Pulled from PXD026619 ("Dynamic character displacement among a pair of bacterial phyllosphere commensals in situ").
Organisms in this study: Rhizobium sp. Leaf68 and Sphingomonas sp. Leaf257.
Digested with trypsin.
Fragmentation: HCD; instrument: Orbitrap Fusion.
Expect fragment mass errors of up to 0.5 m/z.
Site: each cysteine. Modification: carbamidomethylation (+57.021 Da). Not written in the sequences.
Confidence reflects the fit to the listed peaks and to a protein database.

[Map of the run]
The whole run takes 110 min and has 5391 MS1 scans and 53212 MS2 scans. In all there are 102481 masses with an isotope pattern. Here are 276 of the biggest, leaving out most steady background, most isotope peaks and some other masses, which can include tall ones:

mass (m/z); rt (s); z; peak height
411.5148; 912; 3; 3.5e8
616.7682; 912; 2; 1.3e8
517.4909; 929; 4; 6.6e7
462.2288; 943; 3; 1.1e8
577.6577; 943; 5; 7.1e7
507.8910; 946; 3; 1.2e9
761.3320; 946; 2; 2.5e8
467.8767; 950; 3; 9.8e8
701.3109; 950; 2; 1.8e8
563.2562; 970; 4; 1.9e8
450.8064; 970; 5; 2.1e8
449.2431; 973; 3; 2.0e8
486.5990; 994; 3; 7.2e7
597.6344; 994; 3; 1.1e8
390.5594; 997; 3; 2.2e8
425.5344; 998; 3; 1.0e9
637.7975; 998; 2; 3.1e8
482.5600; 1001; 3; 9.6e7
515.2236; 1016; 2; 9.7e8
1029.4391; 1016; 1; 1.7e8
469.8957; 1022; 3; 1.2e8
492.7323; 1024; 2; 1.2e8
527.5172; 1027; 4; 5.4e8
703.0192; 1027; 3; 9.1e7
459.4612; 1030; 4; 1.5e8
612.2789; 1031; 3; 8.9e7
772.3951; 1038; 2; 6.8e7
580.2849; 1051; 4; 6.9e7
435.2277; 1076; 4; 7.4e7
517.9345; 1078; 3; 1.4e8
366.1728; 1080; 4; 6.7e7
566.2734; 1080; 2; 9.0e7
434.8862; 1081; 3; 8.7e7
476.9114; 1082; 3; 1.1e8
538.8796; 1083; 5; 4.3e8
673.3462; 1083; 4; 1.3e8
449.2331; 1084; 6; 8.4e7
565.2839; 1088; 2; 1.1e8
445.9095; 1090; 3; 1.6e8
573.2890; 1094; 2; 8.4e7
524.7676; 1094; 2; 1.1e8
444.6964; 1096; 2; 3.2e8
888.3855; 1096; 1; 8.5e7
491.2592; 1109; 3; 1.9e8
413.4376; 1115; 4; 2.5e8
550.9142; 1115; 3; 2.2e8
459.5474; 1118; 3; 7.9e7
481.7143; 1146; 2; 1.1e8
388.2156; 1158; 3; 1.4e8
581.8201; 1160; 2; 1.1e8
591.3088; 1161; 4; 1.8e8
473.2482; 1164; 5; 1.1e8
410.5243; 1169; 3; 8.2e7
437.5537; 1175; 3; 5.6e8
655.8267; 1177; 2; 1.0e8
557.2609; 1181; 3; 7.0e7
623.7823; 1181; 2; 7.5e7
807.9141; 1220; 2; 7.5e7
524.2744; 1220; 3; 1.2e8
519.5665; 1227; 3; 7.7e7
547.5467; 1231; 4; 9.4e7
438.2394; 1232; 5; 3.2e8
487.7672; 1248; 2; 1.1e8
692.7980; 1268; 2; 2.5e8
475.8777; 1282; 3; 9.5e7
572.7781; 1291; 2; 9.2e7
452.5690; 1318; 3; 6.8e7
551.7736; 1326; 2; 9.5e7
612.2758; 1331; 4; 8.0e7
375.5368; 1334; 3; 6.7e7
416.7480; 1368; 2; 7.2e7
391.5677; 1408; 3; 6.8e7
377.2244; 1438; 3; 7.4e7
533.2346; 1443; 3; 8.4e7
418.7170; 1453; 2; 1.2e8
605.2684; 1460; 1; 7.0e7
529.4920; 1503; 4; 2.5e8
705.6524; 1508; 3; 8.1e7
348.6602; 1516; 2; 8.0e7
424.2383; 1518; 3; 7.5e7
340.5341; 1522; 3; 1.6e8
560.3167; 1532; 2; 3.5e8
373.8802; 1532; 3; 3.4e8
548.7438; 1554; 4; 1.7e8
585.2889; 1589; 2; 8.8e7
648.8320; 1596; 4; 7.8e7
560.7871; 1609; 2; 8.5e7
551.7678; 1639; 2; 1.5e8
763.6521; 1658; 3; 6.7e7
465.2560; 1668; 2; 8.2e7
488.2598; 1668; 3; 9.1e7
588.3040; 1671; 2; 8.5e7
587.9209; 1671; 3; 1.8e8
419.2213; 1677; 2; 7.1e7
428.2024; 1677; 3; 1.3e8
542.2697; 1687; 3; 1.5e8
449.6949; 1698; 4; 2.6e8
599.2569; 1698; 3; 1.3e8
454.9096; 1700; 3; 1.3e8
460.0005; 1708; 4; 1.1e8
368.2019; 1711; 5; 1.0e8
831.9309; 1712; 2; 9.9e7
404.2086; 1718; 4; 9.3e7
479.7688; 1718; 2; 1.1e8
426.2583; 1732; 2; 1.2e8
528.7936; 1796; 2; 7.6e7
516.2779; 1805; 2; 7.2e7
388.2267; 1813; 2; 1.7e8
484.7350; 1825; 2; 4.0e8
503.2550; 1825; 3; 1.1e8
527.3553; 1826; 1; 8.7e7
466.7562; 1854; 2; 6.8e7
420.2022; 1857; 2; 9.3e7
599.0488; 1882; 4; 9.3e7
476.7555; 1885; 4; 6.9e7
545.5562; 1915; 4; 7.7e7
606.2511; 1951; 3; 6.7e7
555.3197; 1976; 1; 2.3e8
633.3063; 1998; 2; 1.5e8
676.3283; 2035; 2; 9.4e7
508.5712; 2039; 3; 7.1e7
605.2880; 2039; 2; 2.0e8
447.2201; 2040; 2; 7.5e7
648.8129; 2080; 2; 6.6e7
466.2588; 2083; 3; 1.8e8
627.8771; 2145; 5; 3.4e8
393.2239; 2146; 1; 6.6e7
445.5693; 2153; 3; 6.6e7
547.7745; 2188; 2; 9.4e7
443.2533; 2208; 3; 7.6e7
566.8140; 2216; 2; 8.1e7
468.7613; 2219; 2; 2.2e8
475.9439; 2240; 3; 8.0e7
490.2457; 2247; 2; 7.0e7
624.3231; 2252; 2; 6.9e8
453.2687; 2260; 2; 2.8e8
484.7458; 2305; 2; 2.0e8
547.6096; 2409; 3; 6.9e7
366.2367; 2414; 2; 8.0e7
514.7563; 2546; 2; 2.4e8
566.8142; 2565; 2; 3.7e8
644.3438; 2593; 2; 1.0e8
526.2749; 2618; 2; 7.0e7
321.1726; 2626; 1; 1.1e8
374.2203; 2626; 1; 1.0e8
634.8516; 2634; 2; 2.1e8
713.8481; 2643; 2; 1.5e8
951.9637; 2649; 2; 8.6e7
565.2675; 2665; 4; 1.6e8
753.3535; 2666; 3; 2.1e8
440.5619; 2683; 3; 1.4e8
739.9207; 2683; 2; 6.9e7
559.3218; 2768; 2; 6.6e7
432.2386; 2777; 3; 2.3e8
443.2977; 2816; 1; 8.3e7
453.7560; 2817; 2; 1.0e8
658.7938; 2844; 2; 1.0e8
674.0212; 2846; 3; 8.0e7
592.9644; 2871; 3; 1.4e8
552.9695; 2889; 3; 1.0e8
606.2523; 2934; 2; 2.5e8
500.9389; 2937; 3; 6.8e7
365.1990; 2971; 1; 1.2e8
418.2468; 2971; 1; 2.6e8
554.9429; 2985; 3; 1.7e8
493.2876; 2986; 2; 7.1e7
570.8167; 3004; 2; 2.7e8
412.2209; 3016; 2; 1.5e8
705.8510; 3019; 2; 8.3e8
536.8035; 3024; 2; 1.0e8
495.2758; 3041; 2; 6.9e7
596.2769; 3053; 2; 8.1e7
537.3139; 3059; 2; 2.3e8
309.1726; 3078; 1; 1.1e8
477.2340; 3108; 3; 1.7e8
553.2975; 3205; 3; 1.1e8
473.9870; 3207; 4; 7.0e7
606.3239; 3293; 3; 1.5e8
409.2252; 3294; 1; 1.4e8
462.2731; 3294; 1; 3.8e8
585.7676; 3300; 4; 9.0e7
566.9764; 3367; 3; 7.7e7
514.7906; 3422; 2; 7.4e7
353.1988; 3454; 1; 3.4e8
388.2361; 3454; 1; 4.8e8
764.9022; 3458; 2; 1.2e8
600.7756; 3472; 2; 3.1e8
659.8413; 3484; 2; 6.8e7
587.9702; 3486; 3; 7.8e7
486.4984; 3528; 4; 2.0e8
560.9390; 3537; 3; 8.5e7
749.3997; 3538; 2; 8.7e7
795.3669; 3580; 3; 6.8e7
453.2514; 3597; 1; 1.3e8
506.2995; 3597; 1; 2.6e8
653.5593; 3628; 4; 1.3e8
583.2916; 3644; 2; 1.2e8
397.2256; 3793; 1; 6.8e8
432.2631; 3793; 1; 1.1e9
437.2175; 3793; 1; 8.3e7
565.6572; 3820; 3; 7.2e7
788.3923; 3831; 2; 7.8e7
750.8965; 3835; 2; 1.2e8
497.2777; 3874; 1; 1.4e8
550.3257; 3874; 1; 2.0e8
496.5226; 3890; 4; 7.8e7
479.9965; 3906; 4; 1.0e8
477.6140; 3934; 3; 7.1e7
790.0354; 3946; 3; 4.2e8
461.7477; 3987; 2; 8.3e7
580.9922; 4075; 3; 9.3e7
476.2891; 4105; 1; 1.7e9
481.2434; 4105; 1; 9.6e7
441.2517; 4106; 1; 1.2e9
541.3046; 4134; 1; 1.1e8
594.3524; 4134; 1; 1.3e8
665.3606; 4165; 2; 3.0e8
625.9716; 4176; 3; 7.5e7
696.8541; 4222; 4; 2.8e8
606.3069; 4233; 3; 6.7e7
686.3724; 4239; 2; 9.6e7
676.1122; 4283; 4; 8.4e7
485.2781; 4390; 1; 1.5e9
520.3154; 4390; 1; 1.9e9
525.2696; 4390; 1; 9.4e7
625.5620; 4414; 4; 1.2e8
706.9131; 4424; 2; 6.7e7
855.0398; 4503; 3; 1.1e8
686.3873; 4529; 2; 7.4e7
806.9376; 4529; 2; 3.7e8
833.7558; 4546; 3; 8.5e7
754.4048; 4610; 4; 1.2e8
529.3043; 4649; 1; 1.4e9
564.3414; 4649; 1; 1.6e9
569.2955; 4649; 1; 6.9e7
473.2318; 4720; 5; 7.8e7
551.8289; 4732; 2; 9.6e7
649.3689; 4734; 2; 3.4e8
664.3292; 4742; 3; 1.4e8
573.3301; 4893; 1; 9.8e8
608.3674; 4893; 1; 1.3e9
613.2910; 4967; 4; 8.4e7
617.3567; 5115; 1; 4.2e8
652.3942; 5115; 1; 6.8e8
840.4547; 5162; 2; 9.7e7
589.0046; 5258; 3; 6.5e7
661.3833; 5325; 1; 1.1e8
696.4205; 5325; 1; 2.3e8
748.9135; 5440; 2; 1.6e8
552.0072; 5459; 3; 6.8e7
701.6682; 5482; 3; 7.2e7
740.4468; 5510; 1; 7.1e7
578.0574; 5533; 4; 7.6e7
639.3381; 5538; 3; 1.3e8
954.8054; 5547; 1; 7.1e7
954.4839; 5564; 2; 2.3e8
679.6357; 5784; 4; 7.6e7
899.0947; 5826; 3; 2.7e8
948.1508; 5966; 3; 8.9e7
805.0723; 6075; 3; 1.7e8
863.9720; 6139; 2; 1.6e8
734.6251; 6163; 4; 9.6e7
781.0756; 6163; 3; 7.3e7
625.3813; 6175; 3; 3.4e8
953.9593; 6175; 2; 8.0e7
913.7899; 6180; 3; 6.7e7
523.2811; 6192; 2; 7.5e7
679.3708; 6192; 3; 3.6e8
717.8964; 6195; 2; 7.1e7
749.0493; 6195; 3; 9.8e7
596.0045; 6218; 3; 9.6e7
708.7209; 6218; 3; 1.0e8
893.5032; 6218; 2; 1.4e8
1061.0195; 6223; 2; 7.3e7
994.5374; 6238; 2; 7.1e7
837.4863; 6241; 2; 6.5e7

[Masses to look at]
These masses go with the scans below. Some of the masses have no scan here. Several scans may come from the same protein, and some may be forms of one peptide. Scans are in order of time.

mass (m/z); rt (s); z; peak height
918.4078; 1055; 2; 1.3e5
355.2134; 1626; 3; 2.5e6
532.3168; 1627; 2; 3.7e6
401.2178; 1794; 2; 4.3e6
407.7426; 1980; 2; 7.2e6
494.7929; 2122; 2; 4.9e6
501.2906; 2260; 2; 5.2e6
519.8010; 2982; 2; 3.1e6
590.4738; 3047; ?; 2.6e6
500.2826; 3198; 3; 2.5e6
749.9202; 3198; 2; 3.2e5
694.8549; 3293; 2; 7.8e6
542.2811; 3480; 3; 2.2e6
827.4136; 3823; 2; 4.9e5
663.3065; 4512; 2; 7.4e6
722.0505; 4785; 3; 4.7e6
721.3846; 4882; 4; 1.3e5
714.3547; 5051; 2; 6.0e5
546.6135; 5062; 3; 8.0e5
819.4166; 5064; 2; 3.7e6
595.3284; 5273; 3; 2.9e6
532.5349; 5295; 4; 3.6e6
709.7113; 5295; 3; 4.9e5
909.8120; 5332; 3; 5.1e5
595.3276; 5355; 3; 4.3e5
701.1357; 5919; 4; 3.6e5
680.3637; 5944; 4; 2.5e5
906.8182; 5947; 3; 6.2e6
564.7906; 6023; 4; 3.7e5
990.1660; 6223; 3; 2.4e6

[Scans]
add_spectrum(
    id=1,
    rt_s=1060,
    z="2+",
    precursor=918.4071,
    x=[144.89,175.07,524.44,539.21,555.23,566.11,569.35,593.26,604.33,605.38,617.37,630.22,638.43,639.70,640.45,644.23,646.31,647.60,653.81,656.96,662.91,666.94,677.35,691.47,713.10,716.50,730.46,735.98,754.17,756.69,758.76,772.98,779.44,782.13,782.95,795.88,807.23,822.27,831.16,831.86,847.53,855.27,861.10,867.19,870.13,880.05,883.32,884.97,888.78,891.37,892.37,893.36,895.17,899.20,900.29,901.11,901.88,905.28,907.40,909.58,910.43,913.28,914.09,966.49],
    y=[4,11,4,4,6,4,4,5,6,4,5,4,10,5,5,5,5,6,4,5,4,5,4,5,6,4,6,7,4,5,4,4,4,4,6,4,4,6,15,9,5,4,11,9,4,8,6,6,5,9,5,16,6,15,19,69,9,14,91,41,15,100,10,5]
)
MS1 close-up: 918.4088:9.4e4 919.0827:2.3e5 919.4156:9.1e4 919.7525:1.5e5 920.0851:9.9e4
Explained peaks: none made
Sequence: unassigned

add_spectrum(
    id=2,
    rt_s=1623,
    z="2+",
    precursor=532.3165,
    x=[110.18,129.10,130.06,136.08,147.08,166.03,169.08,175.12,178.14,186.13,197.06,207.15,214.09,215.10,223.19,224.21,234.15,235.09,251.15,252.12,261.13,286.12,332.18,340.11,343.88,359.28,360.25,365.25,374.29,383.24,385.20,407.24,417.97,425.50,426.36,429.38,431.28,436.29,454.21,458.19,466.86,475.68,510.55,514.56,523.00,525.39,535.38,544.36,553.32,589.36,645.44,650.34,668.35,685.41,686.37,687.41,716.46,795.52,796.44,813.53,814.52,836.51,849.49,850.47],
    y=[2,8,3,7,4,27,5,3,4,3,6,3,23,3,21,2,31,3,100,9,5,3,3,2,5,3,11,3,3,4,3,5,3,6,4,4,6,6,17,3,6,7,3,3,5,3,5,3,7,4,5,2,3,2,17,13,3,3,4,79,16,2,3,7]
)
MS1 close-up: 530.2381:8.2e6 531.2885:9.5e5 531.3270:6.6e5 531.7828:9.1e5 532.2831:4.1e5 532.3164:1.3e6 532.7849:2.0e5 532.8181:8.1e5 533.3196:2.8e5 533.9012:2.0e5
Explained peaks: 147.08 is y1 +K, 261.13 is y2 +N, 360.25 is y3 +V, 431.28 is y4 +A, 544.36 is y5 +L, 645.44 is y6 +T, 716.46 is y7 +A, 813.53 is y8 +P, 251.15 is b2 +LH, 129.10 is y1-H2O, 795.52 is y8-H2O, 796.44 is y8-NH3, 686.37 is b7-H2O, 223.19 is a2, 110.18 is H immonium, 814.52 is y8 isotope
Sequence: LHPATLAVNK
P(correct): 99%
From: Glucose-1-phosphate thymidylyltransferase (rfbA, A0ABU5LSW3, Sphingomonas sanguinis)

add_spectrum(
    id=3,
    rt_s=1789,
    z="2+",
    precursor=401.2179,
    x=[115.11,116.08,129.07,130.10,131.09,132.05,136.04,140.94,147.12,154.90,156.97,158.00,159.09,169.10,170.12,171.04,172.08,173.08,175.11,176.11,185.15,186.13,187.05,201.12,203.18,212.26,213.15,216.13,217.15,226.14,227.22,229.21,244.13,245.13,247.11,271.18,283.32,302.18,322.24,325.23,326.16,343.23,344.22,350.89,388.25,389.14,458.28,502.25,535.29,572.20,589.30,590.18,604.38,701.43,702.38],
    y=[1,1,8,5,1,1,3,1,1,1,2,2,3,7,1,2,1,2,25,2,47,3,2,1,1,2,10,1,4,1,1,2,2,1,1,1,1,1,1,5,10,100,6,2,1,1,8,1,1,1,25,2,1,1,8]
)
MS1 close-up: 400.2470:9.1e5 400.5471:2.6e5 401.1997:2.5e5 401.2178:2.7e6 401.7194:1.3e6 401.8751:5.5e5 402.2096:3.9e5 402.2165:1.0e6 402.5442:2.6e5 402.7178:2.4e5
Explained peaks: 175.11 is y1 +R, 343.23 is y3 +PA, 458.28 is y4 +D, 589.30 is y5 +M, 702.38 is y6 +L, 213.15 is b2 +VL, 344.22 is b3 +M, 325.23 is y3-H2O, 185.15 is a2, 326.16 is b3-H2O or y3-NH3, 590.18 is y5 isotope
Sequence: VLMDPAR
P(correct): 99%
From: Orotate phosphoribosyltransferase (pyrE, A0ABU5LV34, Sphingomonas sanguinis)

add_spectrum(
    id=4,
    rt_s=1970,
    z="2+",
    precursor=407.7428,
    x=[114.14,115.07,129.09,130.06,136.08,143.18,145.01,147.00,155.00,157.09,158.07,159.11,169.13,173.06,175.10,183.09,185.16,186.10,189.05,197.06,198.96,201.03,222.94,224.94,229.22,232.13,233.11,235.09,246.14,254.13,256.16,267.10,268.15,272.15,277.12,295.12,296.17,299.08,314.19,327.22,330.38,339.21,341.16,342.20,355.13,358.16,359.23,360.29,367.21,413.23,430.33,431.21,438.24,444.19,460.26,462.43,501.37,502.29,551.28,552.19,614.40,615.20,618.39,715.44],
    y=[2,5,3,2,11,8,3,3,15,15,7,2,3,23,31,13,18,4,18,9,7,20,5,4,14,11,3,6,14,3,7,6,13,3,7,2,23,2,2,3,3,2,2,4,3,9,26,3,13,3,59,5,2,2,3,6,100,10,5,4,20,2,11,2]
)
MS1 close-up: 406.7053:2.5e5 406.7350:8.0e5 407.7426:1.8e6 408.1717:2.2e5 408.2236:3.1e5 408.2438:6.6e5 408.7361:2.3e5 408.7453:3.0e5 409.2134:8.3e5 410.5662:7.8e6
Explained peaks: 175.10 is y1 +R, 246.14 is y2 +A, 359.23 is y3 +I, 430.33 is y4 +A, 501.37 is y5 +A, 614.40 is y6 +I, 201.03 is b2 +EA, 314.19 is b3 +I, 157.09 is y1-H2O, 229.22 is y2-NH3, 342.20 is y3-NH3, 413.23 is y4-NH3, 183.09 is b2-H2O, 296.17 is b3-H2O, 367.21 is b4-H2O, 438.24 is b5-H2O, 551.28 is b6-H2O, 173.06 is a2, 360.29 is y3 isotope, 431.21 is y4 isotope, 502.29 is y5 isotope, 615.20 is y6 isotope
Sequence: EAIAAIAR
P(correct): 98%
From: Orotate phosphoribosyltransferase (pyrE, A0ABU5LV34, Sphingomonas sanguinis)

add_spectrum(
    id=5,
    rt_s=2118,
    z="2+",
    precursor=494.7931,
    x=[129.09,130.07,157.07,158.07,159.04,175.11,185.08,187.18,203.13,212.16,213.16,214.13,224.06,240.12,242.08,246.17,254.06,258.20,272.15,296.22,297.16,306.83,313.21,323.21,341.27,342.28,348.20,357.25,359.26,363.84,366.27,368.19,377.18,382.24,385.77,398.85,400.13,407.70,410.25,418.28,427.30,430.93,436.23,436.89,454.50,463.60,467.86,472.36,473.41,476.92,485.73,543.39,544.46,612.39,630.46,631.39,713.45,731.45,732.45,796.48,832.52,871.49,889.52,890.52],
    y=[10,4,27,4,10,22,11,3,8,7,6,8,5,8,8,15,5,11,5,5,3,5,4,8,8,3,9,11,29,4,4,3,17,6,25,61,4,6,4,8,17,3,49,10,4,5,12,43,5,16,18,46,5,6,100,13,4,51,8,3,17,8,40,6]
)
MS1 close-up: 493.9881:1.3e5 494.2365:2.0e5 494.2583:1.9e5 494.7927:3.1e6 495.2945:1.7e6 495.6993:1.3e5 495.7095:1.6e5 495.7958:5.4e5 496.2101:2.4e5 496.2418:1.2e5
Explained peaks: 175.11 is y1 +R, 630.46 is y4 +LWR, 731.45 is y5 +T, 366.27 is y5 2+, 832.52 is y6 +T, 258.20 is b2 +RT, 359.26 is b3 +T, 472.36 is b4 +L, 157.07 is y1-H2O, 313.21 is y2-H2O, 612.39 is y4-H2O, 713.45 is y5-H2O, 357.25 is y5-H2O 2+, 240.12 is b2-H2O, 341.27 is b3-H2O, 796.48 is b6-H2O, 129.09 is a1, 485.73 is p-H2O 2+, 159.04 is W immonium, 473.41 is b4 isotope, 631.39 is y4 isotope, 732.45 is y5 isotope
Sequence: RTTLWRR
P(correct): 75%
Lower-ranked matches: anything else, probability 25%
From: DUF4440 domain-containing protein (GGE16_005798, A0AAE2MRK2, Rhizobium leguminosarum), if the peptide is right

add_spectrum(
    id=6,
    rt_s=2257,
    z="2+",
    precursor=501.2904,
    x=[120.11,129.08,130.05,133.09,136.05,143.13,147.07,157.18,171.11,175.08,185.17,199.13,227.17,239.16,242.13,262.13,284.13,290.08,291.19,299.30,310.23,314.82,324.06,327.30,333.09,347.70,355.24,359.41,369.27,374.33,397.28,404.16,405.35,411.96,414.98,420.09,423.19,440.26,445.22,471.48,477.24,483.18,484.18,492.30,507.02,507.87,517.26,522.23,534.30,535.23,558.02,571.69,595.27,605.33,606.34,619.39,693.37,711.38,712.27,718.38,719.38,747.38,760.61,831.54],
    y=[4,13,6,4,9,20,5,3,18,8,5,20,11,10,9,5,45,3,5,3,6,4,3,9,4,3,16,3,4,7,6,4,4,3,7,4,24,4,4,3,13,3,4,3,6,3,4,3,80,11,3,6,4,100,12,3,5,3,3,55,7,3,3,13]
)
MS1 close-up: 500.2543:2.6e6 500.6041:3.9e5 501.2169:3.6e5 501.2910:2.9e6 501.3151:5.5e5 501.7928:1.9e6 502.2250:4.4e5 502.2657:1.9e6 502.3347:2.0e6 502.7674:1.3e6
Explained peaks: 175.08 is y1 +R, 333.09 is y3 +GT, 477.24 is y5 +GS, 239.16 is y5 2+, 534.30 is y6 +G, 605.33 is y7 +A, 718.38 is y8 +L, 831.54 is y9 +I, 171.11 is b2 +GI, 284.13 is b3 +I, 397.28 is b4 +L, 157.18 is y1-H2O, 517.26 is y6-NH3, 143.13 is a2, 369.27 is a4, 535.23 is y6 isotope, 606.34 is y7 isotope, 719.38 is y8 isotope
Sequence: GIILAGGSGTR
P(correct): 98%
From: Glucose-1-phosphate thymidylyltransferase (rfbA, A0ABU5LSW3, Sphingomonas sanguinis)

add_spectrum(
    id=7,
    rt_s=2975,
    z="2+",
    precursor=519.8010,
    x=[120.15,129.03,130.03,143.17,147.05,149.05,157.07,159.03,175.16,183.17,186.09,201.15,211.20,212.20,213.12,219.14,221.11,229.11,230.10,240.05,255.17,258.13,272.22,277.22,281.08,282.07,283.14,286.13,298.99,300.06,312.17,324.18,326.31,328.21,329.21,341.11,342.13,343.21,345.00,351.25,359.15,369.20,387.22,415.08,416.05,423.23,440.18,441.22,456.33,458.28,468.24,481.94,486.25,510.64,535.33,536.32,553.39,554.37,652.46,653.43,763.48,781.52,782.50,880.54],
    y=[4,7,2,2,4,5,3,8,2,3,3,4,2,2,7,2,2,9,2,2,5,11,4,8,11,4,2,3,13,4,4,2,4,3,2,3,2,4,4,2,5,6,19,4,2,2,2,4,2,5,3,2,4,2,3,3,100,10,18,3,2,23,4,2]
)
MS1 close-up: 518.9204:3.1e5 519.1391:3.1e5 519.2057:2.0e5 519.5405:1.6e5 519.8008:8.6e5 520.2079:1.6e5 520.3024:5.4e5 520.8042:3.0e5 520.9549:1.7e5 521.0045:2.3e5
Explained peaks: 175.16 is y1 +R, 272.22 is y2 +P, 343.21 is y3 +A, 456.33 is y4 +I, 553.39 is y5 +P, 277.22 is y5 2+, 652.46 is y6 +V, 781.52 is y7 +E, 159.03 is b2 +TG, 258.13 is b3 +V, 387.22 is b4 +E, 486.25 is b5 +V, 255.17 is y2-NH3, 326.31 is y3-NH3, 535.33 is y5-H2O, 536.32 is y5-NH3, 763.48 is y7-H2O, 369.20 is b4-H2O, 468.24 is b5-H2O, 359.15 is a4, 458.28 is a5, 554.37 is y5 isotope, 653.43 is y6 isotope, 782.50 is y7 isotope
Sequence: TGVEVPIAPR
P(correct): 99%
From: Integration host factor subunit alpha (ihfA, A0ABU5LR15, Sphingomonas sanguinis)

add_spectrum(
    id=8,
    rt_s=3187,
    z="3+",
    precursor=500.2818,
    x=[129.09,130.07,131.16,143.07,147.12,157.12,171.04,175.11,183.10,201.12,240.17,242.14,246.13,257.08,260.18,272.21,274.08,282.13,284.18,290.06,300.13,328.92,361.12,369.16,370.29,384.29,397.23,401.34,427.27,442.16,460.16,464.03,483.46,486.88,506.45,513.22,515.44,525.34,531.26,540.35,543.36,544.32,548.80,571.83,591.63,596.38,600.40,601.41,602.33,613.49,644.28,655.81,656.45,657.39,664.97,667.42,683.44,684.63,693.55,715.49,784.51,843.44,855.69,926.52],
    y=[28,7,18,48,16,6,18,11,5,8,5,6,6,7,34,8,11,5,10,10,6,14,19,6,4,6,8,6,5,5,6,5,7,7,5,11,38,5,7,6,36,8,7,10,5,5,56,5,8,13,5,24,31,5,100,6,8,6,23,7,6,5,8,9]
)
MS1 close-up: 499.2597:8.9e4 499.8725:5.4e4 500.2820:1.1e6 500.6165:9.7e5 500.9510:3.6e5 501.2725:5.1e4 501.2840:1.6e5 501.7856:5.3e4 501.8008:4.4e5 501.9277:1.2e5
Explained peaks: 147.12 is y1 +K, 260.18 is y2 +I, 543.36 is y5 +PAD, 656.45 is y6 +I, 328.92 is y6 2+, 784.51 is y7 +K, 926.52 is y9 +AA, 464.03 is y9 2+, 513.22 is y10 2+ +V, 548.80 is y11 2+ +A, 613.49 is y12 2+ +E, 693.55 is y13 2+ +C, 274.08 is b2 +LC, 644.28 is b6, 715.49 is b7 +A, 843.44 is b8 +K, 129.09 is y1-H2O, 242.14 is y2-H2O, 525.34 is y5-H2O, 246.13 is a2, 544.32 is y5 isotope, 657.39 is y6 isotope
Sequence: LCEAVAAKIPADIK
P(correct): 99%
From: Orotate phosphoribosyltransferase (pyrE, A0ABU5LV34, Sphingomonas sanguinis)

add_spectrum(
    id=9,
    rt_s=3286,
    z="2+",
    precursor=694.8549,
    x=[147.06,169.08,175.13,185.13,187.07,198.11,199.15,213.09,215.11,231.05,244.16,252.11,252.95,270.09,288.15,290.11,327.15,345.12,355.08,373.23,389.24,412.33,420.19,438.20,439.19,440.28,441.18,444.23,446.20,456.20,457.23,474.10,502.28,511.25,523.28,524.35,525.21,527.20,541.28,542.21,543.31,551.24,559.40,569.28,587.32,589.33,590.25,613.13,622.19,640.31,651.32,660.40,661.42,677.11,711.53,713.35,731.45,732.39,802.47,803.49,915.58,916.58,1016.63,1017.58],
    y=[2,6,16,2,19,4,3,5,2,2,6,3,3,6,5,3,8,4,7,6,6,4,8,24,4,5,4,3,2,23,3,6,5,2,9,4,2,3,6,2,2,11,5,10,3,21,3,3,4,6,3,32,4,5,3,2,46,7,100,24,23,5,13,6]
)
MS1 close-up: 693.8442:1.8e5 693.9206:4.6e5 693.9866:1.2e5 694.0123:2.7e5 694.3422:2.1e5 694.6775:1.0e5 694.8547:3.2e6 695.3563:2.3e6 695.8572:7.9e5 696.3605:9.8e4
Explained peaks: 175.13 is y1 +R, 290.11 is y2 +D, 389.24 is y3 +V, 502.28 is y4 +L, 589.33 is y5 +S, 660.40 is y6 +A, 731.45 is y7 +A, 802.47 is y8 +A, 915.58 is y9 +I, 1016.63 is y10 +T, 187.07 is b2 +EG, 244.16 is b3 +G, 373.23 is b4 +E, 587.32 is b6 +TI, 713.35 is y7-H2O, 169.08 is b2-H2O, 355.08 is b4-H2O, 456.20 is b5-H2O, 569.28 is b6-H2O, 640.31 is b7-H2O, 345.12 is a4, 446.20 is a5, 559.40 is a6, 590.25 is y5 isotope, 661.42 is y6 isotope, 732.39 is y7 isotope, 803.49 is y8 isotope, 916.58 is y9 isotope, 1017.58 is y10 isotope
Sequence: EGGETIAAASLVDR
P(correct): 99%
From: Orotate phosphoribosyltransferase (pyrE, A0ABU5LV34, Sphingomonas sanguinis)

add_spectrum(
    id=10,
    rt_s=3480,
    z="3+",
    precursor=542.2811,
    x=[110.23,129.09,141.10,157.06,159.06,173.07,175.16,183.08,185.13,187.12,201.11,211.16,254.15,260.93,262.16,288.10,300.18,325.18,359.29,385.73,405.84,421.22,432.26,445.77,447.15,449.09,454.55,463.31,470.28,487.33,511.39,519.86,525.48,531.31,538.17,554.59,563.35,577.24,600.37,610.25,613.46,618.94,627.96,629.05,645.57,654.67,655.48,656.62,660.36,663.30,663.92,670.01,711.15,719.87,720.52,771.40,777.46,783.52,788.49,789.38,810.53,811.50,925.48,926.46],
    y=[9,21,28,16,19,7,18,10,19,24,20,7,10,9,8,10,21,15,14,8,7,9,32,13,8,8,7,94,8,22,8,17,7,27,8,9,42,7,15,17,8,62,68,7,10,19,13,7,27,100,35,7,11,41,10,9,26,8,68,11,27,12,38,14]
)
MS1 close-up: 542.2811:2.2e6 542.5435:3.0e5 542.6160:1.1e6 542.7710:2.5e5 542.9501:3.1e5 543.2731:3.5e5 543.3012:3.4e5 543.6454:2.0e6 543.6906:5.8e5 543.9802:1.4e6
Explained peaks: 175.16 is y1 +R, 432.26 is y4 +GLS, 531.31 is y5 +V, 660.36 is y6 +E, 788.49 is y7 +Q, 925.48 is y8 +H, 463.31 is y8 2+, 519.86 is y9 2+ +L, 563.35 is y10 2+ +S, 627.96 is y11 2+ +E, 663.30 is y12 2+ +A, 719.87 is y13 2+ +L, 777.46 is y14 2+ +D, 187.12 is b2 +AD, 300.18 is b3 +L, 771.40 is y7-NH3, 618.94 is y11-H2O 2+, 159.06 is a2, 110.23 is H immonium, 789.38 is y7 isotope, 926.46 is y8 isotope
Sequence: ADLAESLHQEVGLSR
P(correct): 99%
From: Integration host factor subunit alpha (ihfA, A0ABU5LR15, Sphingomonas sanguinis)

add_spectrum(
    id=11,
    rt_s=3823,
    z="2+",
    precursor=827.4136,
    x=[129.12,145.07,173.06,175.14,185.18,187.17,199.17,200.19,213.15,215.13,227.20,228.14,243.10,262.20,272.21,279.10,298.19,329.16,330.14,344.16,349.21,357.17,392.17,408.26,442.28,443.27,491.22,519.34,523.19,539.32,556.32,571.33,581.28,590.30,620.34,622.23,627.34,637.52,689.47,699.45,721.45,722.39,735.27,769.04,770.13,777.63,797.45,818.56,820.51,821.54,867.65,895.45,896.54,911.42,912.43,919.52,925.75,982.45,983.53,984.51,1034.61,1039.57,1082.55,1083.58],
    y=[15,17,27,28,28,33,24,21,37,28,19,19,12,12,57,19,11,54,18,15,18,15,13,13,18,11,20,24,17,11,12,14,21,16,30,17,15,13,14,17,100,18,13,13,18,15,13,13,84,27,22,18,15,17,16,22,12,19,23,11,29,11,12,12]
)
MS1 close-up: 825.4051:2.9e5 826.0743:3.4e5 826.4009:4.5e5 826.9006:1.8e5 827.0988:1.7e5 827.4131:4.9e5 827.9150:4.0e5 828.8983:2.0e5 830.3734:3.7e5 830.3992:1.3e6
Explained peaks: 175.14 is y1 +R, 262.20 is y2 +S, 349.21 is y3 +S, 519.34 is y5 +GL, 721.45 is y7 +TT, 820.51 is y8 +V, 919.52 is y9 +V, 1034.61 is y10 +D, 213.15 is b2 +VL, 344.16 is b3 +M, 491.22 is b4 +M(ox), 735.27 is b6 +ED, 185.18 is a2, 620.34 is b5 or y6, 818.56 is p-H2O 2+, 722.39 is y7 isotope, 821.54 is y8 isotope
Sequence: VLMM(ox)EDVVTTGLSSR
P(correct): 95%
From: Orotate phosphoribosyltransferase (pyrE, A0ABU5LV34, Sphingomonas sanguinis)

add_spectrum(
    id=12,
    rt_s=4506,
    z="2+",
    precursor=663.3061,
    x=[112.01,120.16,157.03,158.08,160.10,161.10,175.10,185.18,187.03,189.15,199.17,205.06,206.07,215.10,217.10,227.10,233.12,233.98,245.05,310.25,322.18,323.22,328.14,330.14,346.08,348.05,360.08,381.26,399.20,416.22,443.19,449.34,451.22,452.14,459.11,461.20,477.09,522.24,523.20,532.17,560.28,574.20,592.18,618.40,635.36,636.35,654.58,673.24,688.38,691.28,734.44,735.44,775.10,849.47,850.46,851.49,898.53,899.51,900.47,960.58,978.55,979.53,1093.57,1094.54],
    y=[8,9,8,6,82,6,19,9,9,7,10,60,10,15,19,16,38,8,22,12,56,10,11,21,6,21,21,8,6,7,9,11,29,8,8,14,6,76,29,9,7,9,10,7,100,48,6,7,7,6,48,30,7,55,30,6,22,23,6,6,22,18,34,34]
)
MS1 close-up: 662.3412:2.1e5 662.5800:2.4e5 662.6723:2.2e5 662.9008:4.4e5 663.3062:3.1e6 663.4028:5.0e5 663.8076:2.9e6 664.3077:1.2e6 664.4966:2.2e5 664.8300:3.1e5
Explained peaks: 175.10 is y1 +R, 322.18 is y2 +F, 451.22 is y3 +E, 522.24 is y4 +A, 635.36 is y5 +L, 734.44 is y6 +V, 849.47 is y7 +D, 978.55 is y8 +E, 1093.57 is y9 +D, 233.12 is b2 +MT, 348.05 is b3 +D, 477.09 is b4 +E, 592.18 is b5 +D, 691.28 is b6 +V, 157.03 is y1-H2O, 618.40 is y5-NH3, 416.22 is y7-H2O 2+, 960.58 is y8-H2O, 215.10 is b2-H2O, 330.14 is b3-H2O, 459.11 is b4-H2O, 574.20 is b5-H2O, 673.24 is b6-H2O, 205.06 is a2, 120.16 is F immonium, 452.14 is y3 isotope, 523.20 is y4 isotope, 636.35 is y5 isotope, 735.44 is y6 isotope, 850.46 is y7 isotope
Sequence: MTDEDVLAEFR
P(correct): 99%
From: Orotate phosphoribosyltransferase (pyrE, A0ABU5LV34, Sphingomonas sanguinis)

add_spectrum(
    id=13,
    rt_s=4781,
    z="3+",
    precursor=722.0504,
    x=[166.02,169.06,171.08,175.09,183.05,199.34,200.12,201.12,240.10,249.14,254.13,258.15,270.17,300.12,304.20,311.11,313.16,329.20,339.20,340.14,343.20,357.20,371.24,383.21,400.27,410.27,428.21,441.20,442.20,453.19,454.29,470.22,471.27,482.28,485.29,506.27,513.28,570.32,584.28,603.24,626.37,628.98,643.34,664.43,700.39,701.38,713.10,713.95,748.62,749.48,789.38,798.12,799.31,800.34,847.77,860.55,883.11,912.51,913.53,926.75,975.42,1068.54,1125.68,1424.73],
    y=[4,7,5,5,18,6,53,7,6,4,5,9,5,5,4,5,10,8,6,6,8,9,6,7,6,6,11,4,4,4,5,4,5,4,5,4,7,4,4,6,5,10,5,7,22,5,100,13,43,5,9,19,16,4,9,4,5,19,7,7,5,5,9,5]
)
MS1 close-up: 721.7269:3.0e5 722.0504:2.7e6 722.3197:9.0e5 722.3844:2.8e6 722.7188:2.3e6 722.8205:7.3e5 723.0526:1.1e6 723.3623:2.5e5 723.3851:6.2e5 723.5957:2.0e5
Explained peaks: 175.09 is y1 +R, 506.27 is y4 +EMA, 643.34 is y5 +H, 700.39 is y6 +G, 912.51 is y8 +IV, 1068.54 is y10 +GV, 1125.68 is y11 +G, 628.98 is y12 2+ +M, 664.43 is y13 2+ +A, 1424.73 is y14 +P, 713.10 is y14 2+, 748.62 is y15 2+ +A, 798.12 is y16 2+ +V, 847.77 is y17 2+ +V, 883.11 is y18 2+ +A, 926.75 is y19 2+ +S, 200.12 is b2 +AQ, 313.16 is b3 +I, 400.27 is b4 +S, 471.27 is b5 +A, 570.32 is b6 +V, 626.37 is y5-NH3, 183.05 is b2-NH3, 383.21 is b4-NH3, 453.19 is b5-H2O, 454.29 is b5-NH3, 789.38 is y16-NH3 2+ or y16-H2O 2+, 701.38 is y6 isotope, 913.53 is y8 isotope
Sequence: AQISAVVAPAMGGVIVGHEMAR
P(correct): 99%
From: Orotate phosphoribosyltransferase (pyrE, A0ABU5LV34, Sphingomonas sanguinis)

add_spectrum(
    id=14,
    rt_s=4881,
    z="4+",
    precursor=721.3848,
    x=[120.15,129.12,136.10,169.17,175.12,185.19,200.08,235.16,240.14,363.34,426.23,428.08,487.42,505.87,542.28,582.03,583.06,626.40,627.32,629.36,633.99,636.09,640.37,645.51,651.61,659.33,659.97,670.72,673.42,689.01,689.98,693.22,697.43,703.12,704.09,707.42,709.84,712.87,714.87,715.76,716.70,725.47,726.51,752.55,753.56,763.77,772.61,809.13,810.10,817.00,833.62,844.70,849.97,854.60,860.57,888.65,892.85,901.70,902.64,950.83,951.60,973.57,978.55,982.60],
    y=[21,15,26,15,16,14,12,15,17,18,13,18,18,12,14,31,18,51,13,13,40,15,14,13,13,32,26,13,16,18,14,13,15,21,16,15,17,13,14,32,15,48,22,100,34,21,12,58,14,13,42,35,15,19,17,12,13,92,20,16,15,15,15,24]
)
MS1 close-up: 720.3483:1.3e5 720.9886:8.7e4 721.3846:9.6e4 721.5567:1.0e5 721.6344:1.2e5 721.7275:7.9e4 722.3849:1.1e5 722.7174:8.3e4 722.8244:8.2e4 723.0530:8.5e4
Explained peaks: 175.12 is y1 +R, 659.33 is y11 2+, 752.55 is y13 2+ +GE, 809.13 is y14 2+ +I, 844.70 is y15 2+ +A, 901.70 is y16 2+ +N, 626.40 is b6, 725.47 is b7 +V, 363.34 is b7 2+, 854.60 is b8 +E, 982.60 is b9 +Q, 633.99 is b12 2+ +VNA, 860.57 is b17 2+, 707.42 is b7-H2O, 129.12 is a1, 697.43 is a7, 120.15 is F immonium, 627.32 is b6 isotope, 726.51 is b7 isotope
Sequence: RASPTLVEQVNAIGEPGLVFDRETQR
P(correct): 99%
From: Peptidoglycan glycosyltransferase (SB4_13220, A0A147IQA0, Sphingomonas sanguinis)

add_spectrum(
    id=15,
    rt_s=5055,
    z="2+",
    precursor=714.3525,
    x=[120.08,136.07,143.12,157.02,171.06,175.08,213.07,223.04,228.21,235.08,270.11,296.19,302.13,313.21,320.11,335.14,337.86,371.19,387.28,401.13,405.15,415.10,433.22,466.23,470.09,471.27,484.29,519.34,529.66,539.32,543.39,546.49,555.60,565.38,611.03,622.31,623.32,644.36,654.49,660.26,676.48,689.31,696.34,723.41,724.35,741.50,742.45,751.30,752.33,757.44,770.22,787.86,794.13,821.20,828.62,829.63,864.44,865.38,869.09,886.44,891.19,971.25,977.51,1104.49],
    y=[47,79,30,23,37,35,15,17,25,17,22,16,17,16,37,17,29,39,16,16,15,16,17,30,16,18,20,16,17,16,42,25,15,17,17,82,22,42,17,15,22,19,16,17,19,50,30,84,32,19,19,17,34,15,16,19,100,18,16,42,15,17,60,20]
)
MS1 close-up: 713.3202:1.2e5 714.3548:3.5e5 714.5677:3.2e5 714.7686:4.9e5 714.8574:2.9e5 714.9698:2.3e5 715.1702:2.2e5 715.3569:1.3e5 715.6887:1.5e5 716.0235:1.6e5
Explained peaks: 175.08 is y1 +R, 335.14 is y2 +C, 466.23 is y3 +M, 565.38 is y4 +V, 622.31 is y5 +G, 751.30 is y6 +E, 864.44 is y7 +L, 977.51 is y8 +L, 320.11 is b3-H2O, 433.22 is b4-H2O, 223.04 is a2, 623.32 is y5 isotope, 752.33 is y6 isotope, 865.38 is y7 isotope
Sequence: YSSLLLEGVMCR
P(correct): 99%
From: Crp/Fnr family transcriptional regulator (HLV41_00685, A0A7Y7UPV4, Sphingomonas sanguinis)

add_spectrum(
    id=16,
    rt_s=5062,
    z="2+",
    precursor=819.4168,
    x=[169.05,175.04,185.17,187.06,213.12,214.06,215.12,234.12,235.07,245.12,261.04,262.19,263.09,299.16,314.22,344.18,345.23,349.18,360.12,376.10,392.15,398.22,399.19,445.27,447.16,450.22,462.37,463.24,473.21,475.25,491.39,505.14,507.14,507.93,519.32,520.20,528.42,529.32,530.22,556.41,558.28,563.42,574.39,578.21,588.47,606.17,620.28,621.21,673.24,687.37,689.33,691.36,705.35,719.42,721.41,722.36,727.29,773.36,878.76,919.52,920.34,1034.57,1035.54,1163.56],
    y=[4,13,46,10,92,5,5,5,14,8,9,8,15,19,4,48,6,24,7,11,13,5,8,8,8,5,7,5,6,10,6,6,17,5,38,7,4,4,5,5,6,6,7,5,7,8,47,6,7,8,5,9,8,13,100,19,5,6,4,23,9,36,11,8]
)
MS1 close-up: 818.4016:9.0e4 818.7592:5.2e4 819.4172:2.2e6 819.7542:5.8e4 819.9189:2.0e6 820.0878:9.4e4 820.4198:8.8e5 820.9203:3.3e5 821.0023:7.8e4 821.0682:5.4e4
Relative to scan 11, this peptide measures about 15.99 Da lighter. Recurring here: scan 11's b3, y1, y2, y3, y5, y7, y9 and y10. Moved by the same mass: scan 11's b4 to 475.25, b6 to 719.42.
Explained peaks: 175.04 is y1 +R, 262.19 is y2 +S, 349.18 is y3 +S, 462.37 is y4 +L, 519.32 is y5 +G, 620.28 is y6 +T, 721.41 is y7 +T, 919.52 is y9 +VV, 1034.57 is y10 +D, 1163.56 is y11 +E, 213.12 is b2 +VL, 344.18 is b3 +M, 475.25 is b4 +M, 719.42 is b6 +ED, 245.12 is y2-NH3, 445.27 is y4-NH3, 185.17 is a2, 447.16 is a4, 691.36 is a6, 520.20 is y5 isotope, 621.21 is y6 isotope, 722.36 is y7 isotope, 920.34 is y9 isotope, 1035.54 is y10 isotope
Sequence: VLMMEDVVTTGLSSR
P(correct): 99%
From: Orotate phosphoribosyltransferase (pyrE, A0ABU5LV34, Sphingomonas sanguinis)

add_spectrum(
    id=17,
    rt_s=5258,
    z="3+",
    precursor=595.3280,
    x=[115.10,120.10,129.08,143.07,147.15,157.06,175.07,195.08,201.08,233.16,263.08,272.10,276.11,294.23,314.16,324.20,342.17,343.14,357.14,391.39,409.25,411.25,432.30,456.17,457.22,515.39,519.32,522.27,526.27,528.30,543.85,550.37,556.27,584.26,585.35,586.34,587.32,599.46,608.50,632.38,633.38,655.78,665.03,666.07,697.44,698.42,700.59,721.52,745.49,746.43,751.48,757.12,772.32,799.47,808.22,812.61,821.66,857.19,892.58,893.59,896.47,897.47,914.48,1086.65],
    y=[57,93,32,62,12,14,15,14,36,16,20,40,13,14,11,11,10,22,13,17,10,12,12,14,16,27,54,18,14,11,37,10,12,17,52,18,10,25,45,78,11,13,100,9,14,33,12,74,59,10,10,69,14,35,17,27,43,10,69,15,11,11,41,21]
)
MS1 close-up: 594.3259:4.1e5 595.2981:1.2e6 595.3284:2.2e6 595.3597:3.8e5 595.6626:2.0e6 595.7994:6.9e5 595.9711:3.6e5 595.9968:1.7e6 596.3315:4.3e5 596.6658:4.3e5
Explained peaks: 175.07 is y1 +R, 432.30 is y4 +SGL, 519.32 is y5 +S, 632.38 is y6 +L, 745.49 is y7 +I, 892.58 is y8 +F, 515.39 is y9 2+ +H, 1086.65 is y10 +G, 543.85 is y10 2+, 608.50 is y11 2+ +E, 665.03 is y12 2+ +L, 721.52 is y13 2+ +L, 757.12 is y14 2+ +A, 821.66 is y15 2+ +E, 857.19 is y16 2+ +A, 143.07 is b2 +AA, 272.10 is b3 +E, 343.14 is b4 +A, 456.17 is b5 +L, 698.42 is b7 +LE, 599.46 is y11-H2O 2+, 812.61 is y15-H2O 2+, 115.10 is a2, 120.10 is F immonium, 746.43 is y7 isotope, 893.59 is y8 isotope
Sequence: AAEALLEGHFILSSGLR
P(correct): 99%
From: Orotate phosphoribosyltransferase (pyrE, A0ABU5LV34, Sphingomonas sanguinis)

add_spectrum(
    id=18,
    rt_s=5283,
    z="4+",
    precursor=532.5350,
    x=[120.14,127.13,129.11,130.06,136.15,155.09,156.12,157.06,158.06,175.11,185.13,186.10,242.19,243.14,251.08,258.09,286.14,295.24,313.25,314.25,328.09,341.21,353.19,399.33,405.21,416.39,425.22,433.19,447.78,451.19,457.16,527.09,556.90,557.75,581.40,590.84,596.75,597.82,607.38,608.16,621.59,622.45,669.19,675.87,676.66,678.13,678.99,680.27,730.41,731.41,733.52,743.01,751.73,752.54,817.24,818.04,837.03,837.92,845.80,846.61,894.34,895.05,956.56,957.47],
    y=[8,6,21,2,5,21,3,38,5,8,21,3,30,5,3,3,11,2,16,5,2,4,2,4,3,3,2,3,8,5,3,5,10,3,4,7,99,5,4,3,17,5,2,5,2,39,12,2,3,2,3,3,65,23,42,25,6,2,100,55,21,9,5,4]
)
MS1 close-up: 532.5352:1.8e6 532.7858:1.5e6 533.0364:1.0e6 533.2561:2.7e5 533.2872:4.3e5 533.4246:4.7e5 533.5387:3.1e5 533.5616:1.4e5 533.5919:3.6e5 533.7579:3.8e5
Explained peaks: 175.11 is y1 +R, 425.22 is y3 +HL, 730.41 is y6 +GTF, 956.56 is y8 +PE, 556.90 is y9 2+ +R, 621.59 is y10 2+ +E, 678.13 is y11 2+ +L, 751.73 is y12 2+ +F, 817.24 is y13 2+ +M, 845.80 is y14 2+ +G, 894.34 is y15 2+ +P, 596.75 is y15 3+, 185.13 is b2 +AL, 242.19 is b3 +G, 341.21 is b4 +V, 313.25 is a4, 157.06 is a2 or y1-H2O, 120.14 is F immonium
Sequence: ALGVPGMFLERPEGTFHLR
P(correct): 99%
From: Orotate phosphoribosyltransferase (pyrE, A0ABU5LV34, Sphingomonas sanguinis)

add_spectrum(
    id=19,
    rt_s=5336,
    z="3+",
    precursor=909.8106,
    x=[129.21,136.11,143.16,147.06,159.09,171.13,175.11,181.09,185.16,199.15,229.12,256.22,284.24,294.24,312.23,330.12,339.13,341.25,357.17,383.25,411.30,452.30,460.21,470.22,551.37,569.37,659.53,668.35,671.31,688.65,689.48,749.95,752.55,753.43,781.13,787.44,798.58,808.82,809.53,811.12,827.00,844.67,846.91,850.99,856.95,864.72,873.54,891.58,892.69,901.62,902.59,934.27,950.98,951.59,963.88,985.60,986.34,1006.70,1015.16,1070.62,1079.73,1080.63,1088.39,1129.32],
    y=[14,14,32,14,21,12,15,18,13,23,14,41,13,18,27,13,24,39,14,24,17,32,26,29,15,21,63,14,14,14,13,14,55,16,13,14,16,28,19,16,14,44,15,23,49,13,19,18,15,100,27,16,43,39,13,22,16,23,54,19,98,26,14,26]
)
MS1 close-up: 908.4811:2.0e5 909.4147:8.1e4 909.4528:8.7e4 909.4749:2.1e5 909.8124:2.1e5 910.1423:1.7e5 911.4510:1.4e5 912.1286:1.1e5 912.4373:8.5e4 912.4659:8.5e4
Explained peaks: 175.11 is y1 +R, 951.59 is y7, 659.53 is y11 2+, 752.55 is y13 2+ +GE, 808.82 is y14 2+ +I, 844.67 is y15 2+ +A, 901.62 is y16 2+ +N, 950.98 is y17 2+ +V, 1015.16 is y18 2+ +Q, 1079.73 is y19 2+ +E, 1129.32 is y20 2+ +V, 856.95 is y23 3+ +PTL, 159.09 is b2 +AS, 256.22 is b3 +P, 357.17 is b4 +T, 470.22 is b5 +L, 569.37 is b6 +V, 787.44 is y6-NH3, 339.13 is b4-H2O, 452.30 is b5-H2O, 551.37 is b6-H2O, 671.31 is y5-H2O or y18-H2O 3+
Sequence: ASPTLVEQVNAIGEPGLVFDRETQR selected as M+1
P(correct): 99%
From: Peptidoglycan glycosyltransferase (SB4_13220, A0A147IQA0, Sphingomonas sanguinis)

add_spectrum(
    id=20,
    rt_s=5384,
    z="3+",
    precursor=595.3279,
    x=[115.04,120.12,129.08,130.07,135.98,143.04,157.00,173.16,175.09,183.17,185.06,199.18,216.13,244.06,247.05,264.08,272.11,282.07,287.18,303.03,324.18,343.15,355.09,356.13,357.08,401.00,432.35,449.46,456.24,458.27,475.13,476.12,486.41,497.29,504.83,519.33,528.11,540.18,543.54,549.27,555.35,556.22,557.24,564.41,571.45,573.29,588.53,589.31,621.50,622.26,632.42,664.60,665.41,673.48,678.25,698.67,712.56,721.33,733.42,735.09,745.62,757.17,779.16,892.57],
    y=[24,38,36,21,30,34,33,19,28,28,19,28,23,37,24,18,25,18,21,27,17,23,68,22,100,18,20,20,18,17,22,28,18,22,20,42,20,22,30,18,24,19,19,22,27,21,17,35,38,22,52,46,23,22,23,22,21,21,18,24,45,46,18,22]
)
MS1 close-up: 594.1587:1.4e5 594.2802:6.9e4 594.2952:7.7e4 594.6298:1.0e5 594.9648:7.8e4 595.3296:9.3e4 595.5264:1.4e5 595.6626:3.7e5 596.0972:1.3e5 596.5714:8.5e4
Same precursor as scan 17, but 2 min later. Recurring here: that scan's y5, y6, y7, y8, y10 2+, y12 2+, y13 2+ and y14 2+.
Explained peaks: 175.09 is y1 +R, 173.16 is y3 2+ +GL, 432.35 is y4 +S, 519.33 is y5 +S, 632.42 is y6 +L, 745.62 is y7 +I, 892.57 is y8 +F, 543.54 is y10 2+ +GH, 664.60 is y12 2+ +LE, 721.33 is y13 2+ +L, 757.17 is y14 2+ +A, 143.04 is b2 +AA, 272.11 is b3 +E, 343.15 is b4 +A, 456.24 is b5 +L, 244.06 is a3, 589.31 is p-H2O 3+, 120.12 is F immonium
Sequence: AAEALLEGHFILSSGLR
P(correct): 99%
From: Orotate phosphoribosyltransferase (pyrE, A0ABU5LV34, Sphingomonas sanguinis)

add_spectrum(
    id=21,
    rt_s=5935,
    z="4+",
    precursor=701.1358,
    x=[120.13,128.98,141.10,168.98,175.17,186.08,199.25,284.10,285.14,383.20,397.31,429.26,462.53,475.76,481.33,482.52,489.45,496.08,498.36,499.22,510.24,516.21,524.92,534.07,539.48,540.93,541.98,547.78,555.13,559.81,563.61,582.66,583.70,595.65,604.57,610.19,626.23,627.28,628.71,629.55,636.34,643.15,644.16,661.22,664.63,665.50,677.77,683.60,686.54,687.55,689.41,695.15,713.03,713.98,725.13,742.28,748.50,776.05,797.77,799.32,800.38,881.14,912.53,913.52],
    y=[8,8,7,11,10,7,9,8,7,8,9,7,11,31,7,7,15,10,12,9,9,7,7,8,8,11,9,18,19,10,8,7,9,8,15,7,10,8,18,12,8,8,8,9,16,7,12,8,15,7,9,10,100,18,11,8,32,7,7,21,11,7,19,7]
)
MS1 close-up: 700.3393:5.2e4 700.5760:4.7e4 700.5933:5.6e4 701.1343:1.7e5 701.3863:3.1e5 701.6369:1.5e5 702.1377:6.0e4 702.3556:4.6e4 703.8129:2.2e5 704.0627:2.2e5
Against scan 13, this peptide measures about 637.38 Da heavier. Recurring here: scan 13's y1, y5, y8, y13 2+, y14 2+ and y15 2+.
Explained peaks: 175.17 is y1 +R, 643.15 is y5, 799.32 is y7 +VG, 912.53 is y8 +I, 563.61 is y11 2+ +GGV, 664.63 is y13 2+ +AM, 713.03 is y14 2+ +P, 748.50 is y15 2+ +A, 397.31 is b4, 510.24 is b5 +I, 555.13 is b11 2+, 604.57 is b12 2+ +V, 689.41 is b14 2+ +VA, 626.23 is y5-NH3, 475.76 is y14 3+ or b9 2+, 800.38 is y7 isotope, 913.52 is y8 isotope
Sequence: IPADIKAQISAVVAPAMGGVIVGHEMAR
P(correct): 99%
From: Orotate phosphoribosyltransferase (pyrE, A0ABU5LV34, Sphingomonas sanguinis)

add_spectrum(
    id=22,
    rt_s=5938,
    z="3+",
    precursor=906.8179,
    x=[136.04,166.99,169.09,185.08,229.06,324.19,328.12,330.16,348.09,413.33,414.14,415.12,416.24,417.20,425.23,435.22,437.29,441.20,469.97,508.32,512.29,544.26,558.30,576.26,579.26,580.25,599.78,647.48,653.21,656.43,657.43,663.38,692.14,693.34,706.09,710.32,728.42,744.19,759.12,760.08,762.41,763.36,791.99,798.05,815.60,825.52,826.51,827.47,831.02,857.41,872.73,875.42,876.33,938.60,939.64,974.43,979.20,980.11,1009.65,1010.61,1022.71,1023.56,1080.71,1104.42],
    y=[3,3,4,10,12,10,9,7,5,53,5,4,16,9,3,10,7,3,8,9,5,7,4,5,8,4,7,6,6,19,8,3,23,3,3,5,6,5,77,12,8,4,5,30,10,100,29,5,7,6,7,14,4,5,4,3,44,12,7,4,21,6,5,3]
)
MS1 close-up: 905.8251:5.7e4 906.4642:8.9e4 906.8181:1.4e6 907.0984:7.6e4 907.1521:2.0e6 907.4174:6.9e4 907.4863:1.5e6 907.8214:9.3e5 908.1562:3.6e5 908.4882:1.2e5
Explained peaks: 416.24 is y4, 657.43 is y6 +IK, 728.42 is y7 +A, 825.52 is y8 +P, 413.33 is y8 2+, 938.60 is y9 +I, 1009.65 is y10 +A, 1080.71 is y11 +A, 759.12 is y15 2+, 815.60 is y16 2+ +L, 979.20 is y19 2+ +PDD, 798.05 is y23 3+, 229.06 is b2 +LD, 328.12 is b3 +V, 425.23 is b4 +P, 512.29 is b5 +S, 762.41 is b7 +YS, 974.43 is b9 +PD, 1022.71 is y20 2+ or b20-H2O 2+, 136.04 is Y immonium, 826.51 is y8 isotope, 1010.61 is y10 isotope
Sequence: LDVPSYSPDDLPPELAAIPAIKPGSR
P(correct): 99%
From: Orotate phosphoribosyltransferase (pyrE, A0ABU5LV34, Sphingomonas sanguinis)

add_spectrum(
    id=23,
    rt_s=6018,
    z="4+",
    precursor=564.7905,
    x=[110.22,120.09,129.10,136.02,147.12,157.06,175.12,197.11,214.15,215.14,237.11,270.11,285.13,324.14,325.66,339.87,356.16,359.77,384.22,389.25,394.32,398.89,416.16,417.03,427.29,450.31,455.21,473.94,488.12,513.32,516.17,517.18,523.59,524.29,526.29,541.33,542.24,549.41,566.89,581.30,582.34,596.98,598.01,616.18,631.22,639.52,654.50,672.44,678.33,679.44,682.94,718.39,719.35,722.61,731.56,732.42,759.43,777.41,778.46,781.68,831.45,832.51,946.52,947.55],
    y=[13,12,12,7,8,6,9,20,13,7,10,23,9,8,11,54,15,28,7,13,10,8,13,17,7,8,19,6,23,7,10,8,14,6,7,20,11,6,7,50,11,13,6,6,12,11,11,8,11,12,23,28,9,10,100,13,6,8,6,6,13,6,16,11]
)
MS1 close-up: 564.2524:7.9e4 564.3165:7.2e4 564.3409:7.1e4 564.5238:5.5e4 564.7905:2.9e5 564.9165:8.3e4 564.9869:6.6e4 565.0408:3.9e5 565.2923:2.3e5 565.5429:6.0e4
Explained peaks: 175.12 is y1 +R, 524.29 is y4 +FAM, 581.30 is y5 +G, 718.39 is y6 +H, 359.77 is y6 2+, 831.45 is y7 +L, 946.52 is y8 +D, 473.94 is y8 2+, 596.98 is y10 2+ +FV, 654.50 is y11 2+ +D, 682.94 is y12 2+ +G, 731.56 is y13 2+ +P, 488.12 is y13 3+, 566.89 is y15 3+ +HV, 639.52 is y17 3+ +AF, 157.06 is y1-H2O, 324.14 is b3-NH3, 394.32 is b4-H2O, 541.33 is b5-H2O, 678.33 is b6-H2O, 679.44 is b6-NH3, 339.87 is b6-H2O 2+, 777.41 is b7-H2O, 214.15 is a2, 110.22 is H immonium, 120.09 is F immonium, 582.34 is y5 isotope, 719.35 is y6 isotope, 832.51 is y7 isotope, 947.55 is y8 isotope
Sequence: QIVAFHVPGDFVDLHGFAMR
P(correct): 99%
From: Crp/Fnr family transcriptional regulator (HLV41_00685, A0A7Y7UPV4, Sphingomonas sanguinis)

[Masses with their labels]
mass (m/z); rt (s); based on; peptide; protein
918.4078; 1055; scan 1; unknown; -
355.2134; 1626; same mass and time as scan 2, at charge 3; LHPATLAVNK; rfbA
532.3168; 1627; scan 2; LHPATLAVNK; rfbA
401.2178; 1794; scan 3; VLMDPAR; pyrE
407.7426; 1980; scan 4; EAIAAIAR; pyrE
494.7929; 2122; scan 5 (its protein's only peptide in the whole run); RTTLWRR (uncertain); DUF4440 domain-containing protein (A0AAE2MRK2), if the peptide is right (rests on one peptide)
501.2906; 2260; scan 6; GIILAGGSGTR; rfbA
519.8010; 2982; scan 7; TGVEVPIAPR; ihfA
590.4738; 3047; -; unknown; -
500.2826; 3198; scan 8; LCEAVAAKIPADIK; pyrE
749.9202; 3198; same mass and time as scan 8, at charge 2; LCEAVAAKIPADIK; pyrE
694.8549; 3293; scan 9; EGGETIAAASLVDR; pyrE
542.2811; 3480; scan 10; ADLAESLHQEVGLSR; ihfA
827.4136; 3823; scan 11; VLMM(ox)EDVVTTGLSSR; pyrE
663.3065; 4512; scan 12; MTDEDVLAEFR; pyrE
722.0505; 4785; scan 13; AQISAVVAPAMGGVIVGHEMAR; pyrE
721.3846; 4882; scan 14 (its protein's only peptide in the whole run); RASPTLVEQVNAIGEPGLVFDRETQR; Peptidoglycan glycosyltransferase (A0A147IQA0) (rests on one peptide)
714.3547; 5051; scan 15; YSSLLLEGVMCR; Crp/Fnr family transcriptional regulator (A0A7Y7UPV4)
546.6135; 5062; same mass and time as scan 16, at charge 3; VLMMEDVVTTGLSSR; pyrE
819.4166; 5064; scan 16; VLMMEDVVTTGLSSR; pyrE
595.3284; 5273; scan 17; AAEALLEGHFILSSGLR; pyrE
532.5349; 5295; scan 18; ALGVPGMFLERPEGTFHLR; pyrE
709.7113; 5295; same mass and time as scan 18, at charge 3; ALGVPGMFLERPEGTFHLR; pyrE
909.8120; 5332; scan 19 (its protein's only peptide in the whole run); ASPTLVEQVNAIGEPGLVFDRETQR selected as M+1; Peptidoglycan glycosyltransferase (A0A147IQA0) (rests on one peptide)
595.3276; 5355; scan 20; AAEALLEGHFILSSGLR; pyrE
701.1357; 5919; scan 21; IPADIKAQISAVVAPAMGGVIVGHEMAR; pyrE
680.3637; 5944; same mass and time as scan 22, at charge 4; LDVPSYSPDDLPPELAAIPAIKPGSR; pyrE
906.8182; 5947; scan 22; LDVPSYSPDDLPPELAAIPAIKPGSR; pyrE
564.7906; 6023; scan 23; QIVAFHVPGDFVDLHGFAMR; Crp/Fnr family transcriptional regulator (A0A7Y7UPV4)
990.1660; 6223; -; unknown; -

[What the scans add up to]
- Scans 2 and 6: 2 peptides of Glucose-1-phosphate thymidylyltransferase (rfbA, A0ABU5LSW3, Sphingomonas sanguinis). These scans cover residues 3-23 of its 291 residues.
- Scans 3, 4, 8, 9, 11, 12, 13, 16, 17, 18, 20, 21 and 22: 11 peptides of Orotate phosphoribosyltransferase (pyrE, A0ABU5LV34, Sphingomonas sanguinis). These scans cover residues 1-28, 38-44, 48-102, 113-149 and 166-191 of its 194 residues.
- Scans 7 and 10: 2 peptides of Integration host factor subunit alpha (ihfA, A0ABU5LR15, Sphingomonas sanguinis). These scans cover residues 10-24 and 71-80 of its 99 residues.
- Scans 14 and 19: 2 peptides of Peptidoglycan glycosyltransferase (SB4_13220, A0A147IQA0, Sphingomonas sanguinis). These scans cover residues 136-161 of its 572 residues.
- Scans 15 and 23: 2 peptides of Crp/Fnr family transcriptional regulator (HLV41_00685, A0A7Y7UPV4, Sphingomonas sanguinis). These scans cover residues 67-78 and 88-107 of its 263 residues.